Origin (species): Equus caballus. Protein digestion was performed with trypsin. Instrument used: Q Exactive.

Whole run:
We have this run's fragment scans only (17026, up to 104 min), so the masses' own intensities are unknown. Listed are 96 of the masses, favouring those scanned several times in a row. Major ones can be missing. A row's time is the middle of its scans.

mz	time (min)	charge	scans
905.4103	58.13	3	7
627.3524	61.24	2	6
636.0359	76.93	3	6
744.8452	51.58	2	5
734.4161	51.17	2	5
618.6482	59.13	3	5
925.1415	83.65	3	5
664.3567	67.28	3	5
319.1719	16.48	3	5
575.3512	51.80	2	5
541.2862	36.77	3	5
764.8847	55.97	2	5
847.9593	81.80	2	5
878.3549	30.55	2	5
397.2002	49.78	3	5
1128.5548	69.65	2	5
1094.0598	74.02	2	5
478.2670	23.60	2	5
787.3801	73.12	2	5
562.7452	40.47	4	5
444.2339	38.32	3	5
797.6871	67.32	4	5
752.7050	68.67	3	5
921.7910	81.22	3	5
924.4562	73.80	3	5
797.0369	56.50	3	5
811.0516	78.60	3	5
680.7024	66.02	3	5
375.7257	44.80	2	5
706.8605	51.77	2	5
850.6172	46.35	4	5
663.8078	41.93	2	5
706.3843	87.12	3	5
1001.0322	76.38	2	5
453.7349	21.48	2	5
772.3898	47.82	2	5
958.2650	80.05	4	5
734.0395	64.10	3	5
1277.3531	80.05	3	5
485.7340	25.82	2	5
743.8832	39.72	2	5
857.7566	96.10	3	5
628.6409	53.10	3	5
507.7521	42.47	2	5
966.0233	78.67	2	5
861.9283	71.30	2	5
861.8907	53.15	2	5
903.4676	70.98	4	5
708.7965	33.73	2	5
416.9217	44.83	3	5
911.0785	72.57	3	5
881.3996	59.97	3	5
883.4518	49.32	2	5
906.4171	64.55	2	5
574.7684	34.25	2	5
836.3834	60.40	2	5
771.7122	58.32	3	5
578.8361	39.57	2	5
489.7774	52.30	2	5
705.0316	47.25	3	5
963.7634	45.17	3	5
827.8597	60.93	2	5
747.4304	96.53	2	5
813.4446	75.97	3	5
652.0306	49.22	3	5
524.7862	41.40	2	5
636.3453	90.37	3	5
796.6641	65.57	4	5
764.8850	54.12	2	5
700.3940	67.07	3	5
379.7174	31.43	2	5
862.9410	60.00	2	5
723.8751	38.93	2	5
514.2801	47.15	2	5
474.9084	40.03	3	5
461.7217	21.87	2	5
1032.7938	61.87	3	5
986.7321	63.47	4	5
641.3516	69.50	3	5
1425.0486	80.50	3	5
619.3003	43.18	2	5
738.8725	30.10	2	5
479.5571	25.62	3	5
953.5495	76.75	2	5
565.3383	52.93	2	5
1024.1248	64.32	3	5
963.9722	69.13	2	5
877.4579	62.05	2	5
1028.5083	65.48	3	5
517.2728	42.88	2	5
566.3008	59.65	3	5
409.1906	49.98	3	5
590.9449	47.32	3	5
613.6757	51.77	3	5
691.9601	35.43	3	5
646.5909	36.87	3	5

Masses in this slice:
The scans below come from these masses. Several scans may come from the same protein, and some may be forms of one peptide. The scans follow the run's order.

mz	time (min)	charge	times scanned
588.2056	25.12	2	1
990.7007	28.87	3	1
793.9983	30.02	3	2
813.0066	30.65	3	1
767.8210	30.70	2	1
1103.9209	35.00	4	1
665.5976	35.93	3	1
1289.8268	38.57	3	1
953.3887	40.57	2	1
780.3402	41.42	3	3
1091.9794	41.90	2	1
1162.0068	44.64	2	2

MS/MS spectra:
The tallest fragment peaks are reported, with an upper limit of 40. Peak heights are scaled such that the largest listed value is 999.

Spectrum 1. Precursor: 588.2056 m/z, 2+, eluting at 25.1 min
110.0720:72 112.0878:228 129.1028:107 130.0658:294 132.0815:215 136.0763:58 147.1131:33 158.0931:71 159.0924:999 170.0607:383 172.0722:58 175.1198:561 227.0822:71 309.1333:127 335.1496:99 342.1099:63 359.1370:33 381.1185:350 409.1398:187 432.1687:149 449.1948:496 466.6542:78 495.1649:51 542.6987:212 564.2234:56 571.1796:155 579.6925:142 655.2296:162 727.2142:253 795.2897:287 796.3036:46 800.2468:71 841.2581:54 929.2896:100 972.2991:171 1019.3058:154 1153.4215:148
Fragment ions:
m/z 175.1198: y1
m/z 335.1496: y2
m/z 449.1948: y3
m/z 564.2234: y4
m/z 795.2897: y6
m/z 466.6542: y7^2
m/z 495.1649: y8^2
m/z 381.1185: b3
m/z 727.2142: b6
m/z 841.2581: b7
m/z 158.0931: y1-NH3
m/z 432.1687: y3-NH3
m/z 972.2991: y8-NH3
m/z 579.6925: parent-NH3^2
m/z 112.0878: R-NH3 immonium
m/z 159.0924: W immonium
Hits:
1) WGDAC(+57.02)DNC(+57.02)R and a sodium ion in place of a proton (+21.982 Da), position not fixed by the fragments (prob. 90%)
From: Cartilage oligomeric matrix protein (COMP, F6U3D3)

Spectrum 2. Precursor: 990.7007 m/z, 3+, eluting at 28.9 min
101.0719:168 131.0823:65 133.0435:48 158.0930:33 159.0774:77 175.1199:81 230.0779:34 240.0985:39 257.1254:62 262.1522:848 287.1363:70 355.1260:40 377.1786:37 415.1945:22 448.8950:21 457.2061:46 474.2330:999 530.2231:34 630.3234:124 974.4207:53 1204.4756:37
Fragment ions:
m/z 175.1199: y1
m/z 262.1522: y2
m/z 377.1786: y3
m/z 474.2330: y4
m/z 630.3234: y6
m/z 974.4207: y9
m/z 1204.4756: y11
m/z 159.0774: b2
m/z 287.1363: b3
m/z 415.1945: b4
m/z 530.2231: b5
m/z 158.0930: y1-NH3
m/z 457.2061: y4-NH3
m/z 131.0823: a2
m/z 230.0779: DN internal
m/z 257.1254: QQ internal
m/z 101.0719: Q immonium
m/z 133.0435: C(cam) immonium
Hits:
1) SAQQDSDSDGQGDAC(+57.02)DEDDDNDGVPDSR (prob. 90%)
From: Cartilage oligomeric matrix protein (COMP, F6U3D3)

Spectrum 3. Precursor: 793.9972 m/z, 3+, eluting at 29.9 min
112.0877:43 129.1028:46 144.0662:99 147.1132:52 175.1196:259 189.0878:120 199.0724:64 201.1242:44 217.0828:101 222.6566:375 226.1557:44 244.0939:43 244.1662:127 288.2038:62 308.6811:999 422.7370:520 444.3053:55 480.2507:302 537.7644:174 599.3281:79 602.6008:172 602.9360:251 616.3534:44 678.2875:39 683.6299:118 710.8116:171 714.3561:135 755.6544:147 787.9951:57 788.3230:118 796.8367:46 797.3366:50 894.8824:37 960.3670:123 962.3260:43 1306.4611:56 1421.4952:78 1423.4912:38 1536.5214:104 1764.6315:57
Fragment ions:
m/z 175.1196: y1
m/z 288.2038: y2
m/z 444.3053: y3
m/z 222.6566: y3^2
m/z 616.3534: y5
m/z 308.6811: y5^2
m/z 422.7370: y7^2
m/z 480.2507: y8^2
m/z 537.7644: y9^2
m/z 710.8116: y12^2
m/z 796.8367: y14^2
m/z 683.6299: y18^3
m/z 755.6544: y20^3
m/z 217.0828: b2
m/z 788.3230: b7
m/z 960.3670: b9
m/z 1306.4611: b12
m/z 1421.4952: b13
m/z 1536.5214: b14
m/z 1764.6315: b16
m/z 599.3281: y5-NH3
m/z 714.3561: y6-NH3
m/z 894.8824: y16-NH3^2
m/z 199.0724: b2-H2O
m/z 189.0878: a2
m/z 787.9951: parent-H2O^3
m/z 244.0939: DQ internal
m/z 112.0877: R-NH3 immonium
m/z 797.3366: y14^2 M+1
Hits:
1) DTDQDGRGDAC(+57.02)DDDIDGDRIR (prob. 99%)
From: Cartilage oligomeric matrix protein (COMP, F6U3D3)

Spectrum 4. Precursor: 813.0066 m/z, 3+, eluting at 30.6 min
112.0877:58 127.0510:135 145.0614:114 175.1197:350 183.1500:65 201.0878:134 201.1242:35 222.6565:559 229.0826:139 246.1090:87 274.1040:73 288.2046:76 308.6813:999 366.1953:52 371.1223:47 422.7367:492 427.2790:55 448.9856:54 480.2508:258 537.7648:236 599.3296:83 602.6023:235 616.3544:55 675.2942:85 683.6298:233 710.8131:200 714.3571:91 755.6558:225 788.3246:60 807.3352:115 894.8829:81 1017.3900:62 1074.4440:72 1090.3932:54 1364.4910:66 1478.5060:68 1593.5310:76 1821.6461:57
Compared with scan 3, this peptide measures about 57.03 Da heavier. The peaks in common include that scan's y5, y5^2, y7^2, y8^2, y9^2, y12^2, y18^3 and y20^3. Shifted by that mass: scan 3's b2 to 274.1040, b9 to 1017.3900, b13 to 1478.5060, b14 to 1593.5310, b16 to 1821.6461.
Fragment ions:
m/z 175.1197: y1
m/z 288.2046: y2
m/z 222.6565: y3^2
m/z 616.3544: y5
m/z 308.6813: y5^2
m/z 366.1953: y6^2
m/z 422.7367: y7^2
m/z 480.2508: y8^2
m/z 537.7648: y9^2
m/z 675.2942: y11^2
m/z 710.8131: y12^2
m/z 683.6298: y18^3
m/z 755.6558: y20^3
m/z 274.1040: b2
m/z 1017.3900: b9
m/z 1478.5060: b13
m/z 1593.5310: b14
m/z 1821.6461: b16
m/z 427.2790: y3-NH3
m/z 599.3296: y5-NH3
m/z 714.3571: y6-NH3
m/z 788.3246: y14-NH3^2
m/z 894.8829: y16-NH3^2
m/z 371.1223: b3-H2O
m/z 145.0614: a1
m/z 246.1090: a2
m/z 807.3352: parent-NH3^3
m/z 112.0877: R-NH3 immonium
Hits:
1) (+57.02)-DTDQDGRGDAC(+57.02)DDDIDGDRIR (prob. 60%)
2) D(+57.02)TDQDGRGDAC(+57.02)DDDIDGDRIR (prob. 5%)
3) something else (prob. 35%)
The site of the modification is ambiguous.
From: Cartilage oligomeric matrix protein (COMP, F6U3D3), if the peptide is right

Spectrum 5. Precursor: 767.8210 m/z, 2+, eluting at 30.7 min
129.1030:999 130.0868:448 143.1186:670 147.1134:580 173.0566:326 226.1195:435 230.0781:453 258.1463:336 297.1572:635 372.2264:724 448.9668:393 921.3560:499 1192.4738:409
Fragment ions:
m/z 147.1134: y1
m/z 372.2264: y3
m/z 921.3560: y7
m/z 1192.4738: y10
m/z 173.0566: b2
m/z 230.0781: b3
m/z 129.1030: y1-H2O
m/z 130.0868: y1-NH3
m/z 258.1463: y2-NH3
m/z 226.1195: PQ internal
Hits:
1) GDGIGDVC(+57.02)DNC(+57.02)PQK (prob. 90%)
From: Cartilage oligomeric matrix protein (COMP, F6U3D3)

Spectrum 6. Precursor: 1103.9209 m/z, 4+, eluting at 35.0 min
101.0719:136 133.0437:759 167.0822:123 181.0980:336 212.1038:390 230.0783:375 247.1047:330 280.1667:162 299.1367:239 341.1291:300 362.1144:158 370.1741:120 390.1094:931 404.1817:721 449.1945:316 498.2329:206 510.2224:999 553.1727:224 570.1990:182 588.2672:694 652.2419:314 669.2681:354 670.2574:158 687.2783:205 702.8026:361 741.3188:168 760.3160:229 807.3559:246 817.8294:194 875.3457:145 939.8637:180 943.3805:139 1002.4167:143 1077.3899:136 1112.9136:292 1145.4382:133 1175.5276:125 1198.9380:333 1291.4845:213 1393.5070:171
Fragment ions:
m/z 449.1945: y3
m/z 807.3559: y6
m/z 404.1817: y6^2
m/z 510.2224: y8^2
m/z 1175.5276: y10
m/z 588.2672: y10^2
m/z 702.8026: y12^2
m/z 760.3160: y13^2
m/z 817.8294: y14^2
m/z 875.3457: y15^2
m/z 939.8637: y16^2
m/z 1077.3899: y18^2
m/z 1112.9136: y19^2
m/z 1198.9380: y21^2
m/z 1291.4845: y23^2
m/z 230.0783: b2
m/z 390.1094: b3
m/z 687.2783: b6
m/z 1002.4167: y8-NH3
m/z 570.1990: b5-H2O
m/z 669.2681: b6-H2O
m/z 670.2574: b6-NH3
m/z 362.1144: a3
m/z 212.1038: PN internal
m/z 299.1367: PNS internal
m/z 370.1741: PNSA internal
m/z 498.2329: PNSAQ internal
m/z 101.0719: Q immonium
m/z 133.0437: C(cam) immonium
Hits:
1) DNC(+57.02)PTVPNSAQQDSDSDGQGDAC(+57.02)DEDDDNDGVPDSRDNC(+57.02)R (prob. 90%)
From: Cartilage oligomeric matrix protein (COMP, F6U3D3)

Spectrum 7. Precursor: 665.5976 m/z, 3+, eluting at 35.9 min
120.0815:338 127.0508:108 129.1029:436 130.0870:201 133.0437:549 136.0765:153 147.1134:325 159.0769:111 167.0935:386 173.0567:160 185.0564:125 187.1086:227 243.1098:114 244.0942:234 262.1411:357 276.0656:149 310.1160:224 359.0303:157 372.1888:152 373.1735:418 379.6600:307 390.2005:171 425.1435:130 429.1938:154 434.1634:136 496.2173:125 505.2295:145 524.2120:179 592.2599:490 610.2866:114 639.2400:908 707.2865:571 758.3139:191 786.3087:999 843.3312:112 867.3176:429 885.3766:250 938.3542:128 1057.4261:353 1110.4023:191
Fragment ions:
m/z 147.1134: y1
m/z 262.1411: y2
m/z 390.2005: y3
m/z 505.2295: y4
m/z 592.2599: y5
m/z 707.2865: y6
m/z 867.3176: y7
m/z 434.1634: y7^2
m/z 938.3542: y8
m/z 1110.4023: y10
m/z 173.0567: b1
m/z 524.2120: b4
m/z 639.2400: b5
m/z 786.3087: b6
m/z 885.3766: b7
m/z 1057.4261: b9
m/z 129.1029: y1-H2O
m/z 130.0870: y1-NH3
m/z 372.1888: y3-H2O
m/z 373.1735: y3-NH3
m/z 496.2173: a4
m/z 758.3139: a6
m/z 244.0942: DQ internal
m/z 276.0656: C(+57.02)D internal
m/z 120.0815: F immonium
m/z 133.0437: C(cam) immonium
Hits:
1) (+57.02)-DVDHDFVGDAC(+57.02)DSDQDK (prob. 75%)
2) DVDH(+57.02)DFVGDAC(+57.02)DSDQDK (prob. 10%)
3) something else (prob. 15%)
The site of the modification is ambiguous.
From: Cartilage oligomeric matrix protein (COMP, F6U3D3)

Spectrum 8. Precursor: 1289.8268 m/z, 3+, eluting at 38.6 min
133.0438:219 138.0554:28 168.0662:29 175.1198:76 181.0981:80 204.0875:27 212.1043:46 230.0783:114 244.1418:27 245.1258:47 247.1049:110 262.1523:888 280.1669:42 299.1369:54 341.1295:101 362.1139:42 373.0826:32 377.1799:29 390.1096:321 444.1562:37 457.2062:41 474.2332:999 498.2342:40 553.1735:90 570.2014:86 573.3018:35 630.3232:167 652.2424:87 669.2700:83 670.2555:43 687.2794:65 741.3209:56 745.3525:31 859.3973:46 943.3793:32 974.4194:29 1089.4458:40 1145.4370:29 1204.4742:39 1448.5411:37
Relative to scan 6, the neutral mass is about 545.20 Da lighter. The peaks in common include scan 6's b2, b3 and b6. Moved by the same mass: that scan's y6 to 262.1523 (y2 here), y10 to 630.3232 (y6 here).
Fragment ions:
m/z 175.1198: y1
m/z 262.1523: y2
m/z 377.1799: y3
m/z 474.2332: y4
m/z 573.3018: y5
m/z 630.3232: y6
m/z 745.3525: y7
m/z 859.3973: y8
m/z 974.4194: y9
m/z 1089.4458: y10
m/z 1204.4742: y11
m/z 1448.5411: y13
m/z 230.0783: b2
m/z 390.1096: b3
m/z 687.2794: b6
m/z 244.1418: y2-H2O
m/z 245.1258: y2-NH3
m/z 457.2062: y4-NH3
m/z 373.0826: b3-NH3
m/z 570.2014: b5-H2O
m/z 669.2700: b6-H2O
m/z 670.2555: b6-NH3
m/z 362.1139: a3
m/z 212.1043: PN internal
m/z 299.1369: PNS internal
m/z 498.2342: PNSAQ internal
m/z 133.0438: C(cam) immonium
Hits:
1) DNC(+57.02)PTVPNSAQQDSDSDGQGDAC(+57.02)DEDDDNDGVPDSR (prob. 90%)
From: Cartilage oligomeric matrix protein (COMP, F6U3D3)

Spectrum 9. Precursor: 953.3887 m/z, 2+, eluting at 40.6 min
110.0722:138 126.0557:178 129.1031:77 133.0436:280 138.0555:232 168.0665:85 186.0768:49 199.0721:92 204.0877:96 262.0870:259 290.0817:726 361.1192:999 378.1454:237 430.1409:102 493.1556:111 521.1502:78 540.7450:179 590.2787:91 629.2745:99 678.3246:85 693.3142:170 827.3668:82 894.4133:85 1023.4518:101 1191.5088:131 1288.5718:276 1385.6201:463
Fragment ions:
m/z 629.2745: y6
m/z 1191.5088: y12
m/z 1288.5718: y13
m/z 1385.6201: y14
m/z 693.3142: y14^2
m/z 290.0817: b2
m/z 361.1192: b3
m/z 521.1502: b4
m/z 133.0436: a1
m/z 262.0870: a2
m/z 493.1556: a4
m/z 110.0722: H immonium
Hits:
1) C(+57.02)EAC(+57.02)PPGYSGPTHEGVGM (prob. 90%)
From: Cartilage oligomeric matrix protein (COMP, F6U3D3)

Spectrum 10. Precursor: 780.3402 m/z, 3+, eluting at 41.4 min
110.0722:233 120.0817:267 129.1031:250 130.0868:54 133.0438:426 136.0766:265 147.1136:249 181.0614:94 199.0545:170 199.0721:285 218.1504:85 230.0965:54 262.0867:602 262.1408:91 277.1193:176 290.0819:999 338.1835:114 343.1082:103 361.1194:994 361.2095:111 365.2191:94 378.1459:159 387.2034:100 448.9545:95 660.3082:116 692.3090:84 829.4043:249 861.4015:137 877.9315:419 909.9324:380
Against scan 9, this peptide measures about 433.24 Da heavier. Recurring here: that scan's b2 and b3. Moved by the same mass, divided by the ion's charge: that scan's y14^2 to 909.9324 (y18^2 here).
Fragment ions:
m/z 147.1136: y1
m/z 218.1504: y2
m/z 365.2191: y3
m/z 861.4015: y17^2
m/z 909.9324: y18^2
m/z 290.0819: b2
m/z 361.1194: b3
m/z 129.1031: y1-H2O
m/z 130.0868: y1-NH3
m/z 829.4043: y17-CH4SO^2
m/z 877.9315: y18-CH4SO^2
m/z 343.1082: b3-H2O
m/z 133.0438: a1
m/z 262.0867: a2
m/z 110.0722: H immonium
m/z 120.0817: F immonium
m/z 136.0766: Y immonium
Hits:
1) C(+57.02)EAC(+57.02)PPGYSGPTHEGVGM(+15.99)AFAK (prob. 85%)
2) something else (prob. 15%)
From: Cartilage oligomeric matrix protein (COMP, F6U3D3)

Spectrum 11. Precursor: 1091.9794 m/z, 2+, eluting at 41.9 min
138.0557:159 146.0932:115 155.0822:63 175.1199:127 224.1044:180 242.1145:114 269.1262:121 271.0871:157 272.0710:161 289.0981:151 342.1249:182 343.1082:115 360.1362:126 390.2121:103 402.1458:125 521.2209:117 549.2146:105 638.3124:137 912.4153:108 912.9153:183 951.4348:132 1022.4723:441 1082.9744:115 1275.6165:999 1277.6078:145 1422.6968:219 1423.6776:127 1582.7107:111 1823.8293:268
Fragment ions:
m/z 175.1199: y1
m/z 390.2121: y4
m/z 951.4348: y9
m/z 1022.4723: y10
m/z 1275.6165: y13
m/z 638.3124: y13^2
m/z 1422.6968: y14
m/z 1582.7107: y15
m/z 1823.8293: y18
m/z 912.4153: y18^2
m/z 289.0981: b2
m/z 360.1362: b3
m/z 271.0871: b2-H2O
m/z 272.0710: b2-NH3
m/z 342.1249: b3-H2O
m/z 343.1082: b3-NH3
m/z 1082.9744: parent-H2O^2
m/z 155.0822: PG internal
m/z 224.1044: PGS-H2O internal
m/z 242.1145: PGS internal
m/z 402.1458: PGSC(+57.02) internal
m/z 549.2146: PGSC(+57.02)F internal
m/z 912.9153: y18^2 M+1
Hits:
1) QC(+57.02)APGSC(+57.02)FPGVAC(+57.02)TQTASGAR (prob. 90%)
From: Cartilage oligomeric matrix protein (COMP, F6U3D3)

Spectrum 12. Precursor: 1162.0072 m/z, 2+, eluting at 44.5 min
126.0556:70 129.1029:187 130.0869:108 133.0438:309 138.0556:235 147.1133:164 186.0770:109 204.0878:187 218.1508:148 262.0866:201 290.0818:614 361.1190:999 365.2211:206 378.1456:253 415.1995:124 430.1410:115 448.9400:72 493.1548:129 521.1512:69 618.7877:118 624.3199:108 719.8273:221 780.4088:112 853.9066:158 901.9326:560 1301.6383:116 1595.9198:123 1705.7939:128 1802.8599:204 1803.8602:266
Compared with scan 10, this peptide measures about 16.00 Da lighter. The peaks in common include scan 10's b2, b3, y1, y2 and y3. Moved by the same mass, divided by the ion's charge: that scan's y18^2 to 901.9326.
Fragment ions:
m/z 147.1133: y1
m/z 218.1508: y2
m/z 365.2211: y3
m/z 624.3199: y6
m/z 780.4088: y8
m/z 1301.6383: y13
m/z 1705.7939: y17
m/z 1802.8599: y18
m/z 901.9326: y18^2
m/z 290.0818: b2
m/z 361.1190: b3
m/z 521.1512: b4
m/z 129.1029: y1-H2O
m/z 130.0869: y1-NH3
m/z 133.0438: a1
m/z 262.0866: a2
m/z 493.1548: a4
m/z 415.1995: PPGY internal
m/z 1803.8602: y18 M+1
Hits:
1) C(+57.02)EAC(+57.02)PPGYSGPTHEGVGMAFAK (prob. 90%)
From: Cartilage oligomeric matrix protein (COMP, F6U3D3)

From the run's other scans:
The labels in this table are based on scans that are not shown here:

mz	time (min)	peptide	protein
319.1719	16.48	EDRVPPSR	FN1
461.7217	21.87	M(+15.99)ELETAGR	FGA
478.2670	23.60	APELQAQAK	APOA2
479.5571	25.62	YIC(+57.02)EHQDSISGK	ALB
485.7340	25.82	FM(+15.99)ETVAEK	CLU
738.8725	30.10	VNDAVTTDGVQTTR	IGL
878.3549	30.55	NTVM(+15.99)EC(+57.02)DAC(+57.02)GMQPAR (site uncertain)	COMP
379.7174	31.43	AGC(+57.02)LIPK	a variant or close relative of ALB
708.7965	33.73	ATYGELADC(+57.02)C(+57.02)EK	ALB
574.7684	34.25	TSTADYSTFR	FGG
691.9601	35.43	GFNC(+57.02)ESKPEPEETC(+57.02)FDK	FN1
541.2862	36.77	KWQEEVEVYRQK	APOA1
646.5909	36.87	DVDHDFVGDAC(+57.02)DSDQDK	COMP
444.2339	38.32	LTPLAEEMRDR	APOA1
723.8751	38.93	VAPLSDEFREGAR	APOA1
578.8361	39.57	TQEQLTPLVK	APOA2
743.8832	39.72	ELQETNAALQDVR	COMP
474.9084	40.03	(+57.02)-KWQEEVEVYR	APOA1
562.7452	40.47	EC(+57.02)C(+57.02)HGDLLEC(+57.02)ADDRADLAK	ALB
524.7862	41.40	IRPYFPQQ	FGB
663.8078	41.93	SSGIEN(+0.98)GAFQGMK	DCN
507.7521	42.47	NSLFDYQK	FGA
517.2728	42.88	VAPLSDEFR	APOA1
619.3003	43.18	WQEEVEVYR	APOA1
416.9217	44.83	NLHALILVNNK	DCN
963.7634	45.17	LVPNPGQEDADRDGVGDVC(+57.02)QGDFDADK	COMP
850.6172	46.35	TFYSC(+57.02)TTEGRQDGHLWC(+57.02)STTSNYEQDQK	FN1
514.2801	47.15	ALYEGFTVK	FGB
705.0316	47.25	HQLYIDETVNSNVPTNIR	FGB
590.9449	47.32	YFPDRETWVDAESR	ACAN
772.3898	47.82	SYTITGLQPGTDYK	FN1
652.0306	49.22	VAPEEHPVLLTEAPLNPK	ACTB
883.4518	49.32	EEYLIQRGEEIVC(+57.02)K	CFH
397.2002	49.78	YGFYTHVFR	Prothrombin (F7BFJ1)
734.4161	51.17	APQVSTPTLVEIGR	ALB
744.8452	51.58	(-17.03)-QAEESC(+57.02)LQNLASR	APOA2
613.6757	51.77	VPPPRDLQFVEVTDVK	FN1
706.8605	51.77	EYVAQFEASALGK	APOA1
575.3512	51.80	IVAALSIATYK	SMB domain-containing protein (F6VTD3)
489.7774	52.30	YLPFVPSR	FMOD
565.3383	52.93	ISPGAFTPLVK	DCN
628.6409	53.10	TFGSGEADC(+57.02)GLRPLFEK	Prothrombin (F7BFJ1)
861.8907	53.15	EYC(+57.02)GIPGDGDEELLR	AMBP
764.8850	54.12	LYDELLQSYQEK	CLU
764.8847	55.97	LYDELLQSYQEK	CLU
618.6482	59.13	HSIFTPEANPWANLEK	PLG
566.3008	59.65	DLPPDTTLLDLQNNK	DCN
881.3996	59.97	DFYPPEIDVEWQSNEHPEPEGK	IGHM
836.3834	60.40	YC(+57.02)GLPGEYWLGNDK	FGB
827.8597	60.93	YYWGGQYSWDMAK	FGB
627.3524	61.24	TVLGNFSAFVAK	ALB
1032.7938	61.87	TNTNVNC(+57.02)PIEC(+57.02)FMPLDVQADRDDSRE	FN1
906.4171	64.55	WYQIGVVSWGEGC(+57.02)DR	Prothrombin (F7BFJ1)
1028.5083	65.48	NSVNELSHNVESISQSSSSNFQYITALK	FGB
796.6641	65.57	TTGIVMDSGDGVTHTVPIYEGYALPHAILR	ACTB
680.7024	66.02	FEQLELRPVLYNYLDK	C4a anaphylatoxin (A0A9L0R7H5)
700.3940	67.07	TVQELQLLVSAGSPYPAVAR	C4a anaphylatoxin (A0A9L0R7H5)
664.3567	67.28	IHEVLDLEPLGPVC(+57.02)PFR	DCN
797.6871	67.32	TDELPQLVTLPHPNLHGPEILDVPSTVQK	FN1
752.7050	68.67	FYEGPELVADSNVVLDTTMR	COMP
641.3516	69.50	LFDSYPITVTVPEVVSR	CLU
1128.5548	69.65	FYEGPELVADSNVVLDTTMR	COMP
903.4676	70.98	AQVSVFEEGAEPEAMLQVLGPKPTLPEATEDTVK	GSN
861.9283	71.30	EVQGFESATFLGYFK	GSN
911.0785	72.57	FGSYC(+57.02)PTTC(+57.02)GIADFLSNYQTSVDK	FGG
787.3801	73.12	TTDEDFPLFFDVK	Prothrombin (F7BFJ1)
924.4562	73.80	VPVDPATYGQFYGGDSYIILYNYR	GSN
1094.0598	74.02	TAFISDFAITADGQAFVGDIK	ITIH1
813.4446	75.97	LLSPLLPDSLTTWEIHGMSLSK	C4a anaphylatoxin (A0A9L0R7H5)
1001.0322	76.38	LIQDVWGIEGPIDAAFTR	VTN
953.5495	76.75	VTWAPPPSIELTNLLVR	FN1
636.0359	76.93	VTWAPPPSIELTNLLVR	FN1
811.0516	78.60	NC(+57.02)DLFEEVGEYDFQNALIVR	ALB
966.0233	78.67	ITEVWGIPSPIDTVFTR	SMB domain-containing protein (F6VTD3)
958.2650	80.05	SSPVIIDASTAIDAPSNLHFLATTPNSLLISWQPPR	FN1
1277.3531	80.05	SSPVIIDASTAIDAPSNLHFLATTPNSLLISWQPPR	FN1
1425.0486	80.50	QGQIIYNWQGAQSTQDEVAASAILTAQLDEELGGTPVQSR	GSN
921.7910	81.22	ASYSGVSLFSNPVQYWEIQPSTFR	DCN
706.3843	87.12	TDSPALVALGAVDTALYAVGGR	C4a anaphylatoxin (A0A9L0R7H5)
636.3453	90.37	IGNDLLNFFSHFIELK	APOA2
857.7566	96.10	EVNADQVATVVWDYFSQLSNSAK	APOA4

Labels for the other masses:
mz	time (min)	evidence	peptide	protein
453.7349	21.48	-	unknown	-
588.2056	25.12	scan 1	WGDAC(+57.02)DNC(+57.02)R plus a sodium ion in place of a proton (+21.982 Da), site not determined	COMP
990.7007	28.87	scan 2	SAQQDSDSDGQGDAC(+57.02)DEDDDNDGVPDSR	COMP
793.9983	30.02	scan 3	DTDQDGRGDAC(+57.02)DDDIDGDRIR	COMP
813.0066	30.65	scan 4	(+57.02)-DTDQDGRGDAC(+57.02)DDDIDGDRIR (uncertain)	COMP, if the peptide is right
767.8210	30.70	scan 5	GDGIGDVC(+57.02)DNC(+57.02)PQK	COMP
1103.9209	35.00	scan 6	DNC(+57.02)PTVPNSAQQDSDSDGQGDAC(+57.02)DEDDDNDGVPDSRDNC(+57.02)R	COMP
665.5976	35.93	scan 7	(+57.02)-DVDHDFVGDAC(+57.02)DSDQDK (site uncertain)	COMP
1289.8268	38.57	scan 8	DNC(+57.02)PTVPNSAQQDSDSDGQGDAC(+57.02)DEDDDNDGVPDSR	COMP
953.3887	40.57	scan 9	C(+57.02)EAC(+57.02)PPGYSGPTHEGVGM	COMP
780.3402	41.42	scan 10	C(+57.02)EAC(+57.02)PPGYSGPTHEGVGM(+15.99)AFAK	COMP
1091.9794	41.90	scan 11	QC(+57.02)APGSC(+57.02)FPGVAC(+57.02)TQTASGAR	COMP
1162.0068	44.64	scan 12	C(+57.02)EAC(+57.02)PPGYSGPTHEGVGMAFAK	COMP
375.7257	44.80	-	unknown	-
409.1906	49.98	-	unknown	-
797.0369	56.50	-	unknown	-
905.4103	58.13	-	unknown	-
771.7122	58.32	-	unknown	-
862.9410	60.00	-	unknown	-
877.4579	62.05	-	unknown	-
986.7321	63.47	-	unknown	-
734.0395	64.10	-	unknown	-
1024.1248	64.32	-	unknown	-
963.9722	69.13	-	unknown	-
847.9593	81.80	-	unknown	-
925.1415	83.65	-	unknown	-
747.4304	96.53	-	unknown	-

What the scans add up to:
- Scans 1, 2, 3, 5, 6, 7, 8, 9, 10, 11 and 12: 10 peptides of Cartilage oligomeric matrix protein (COMP, F6U3D3). These scans cover residues 94-114, 155-176, 348-356, 365-385, 404-417, 424-440 and 450-489 of its 761 residues. Scan 4 may belong here too.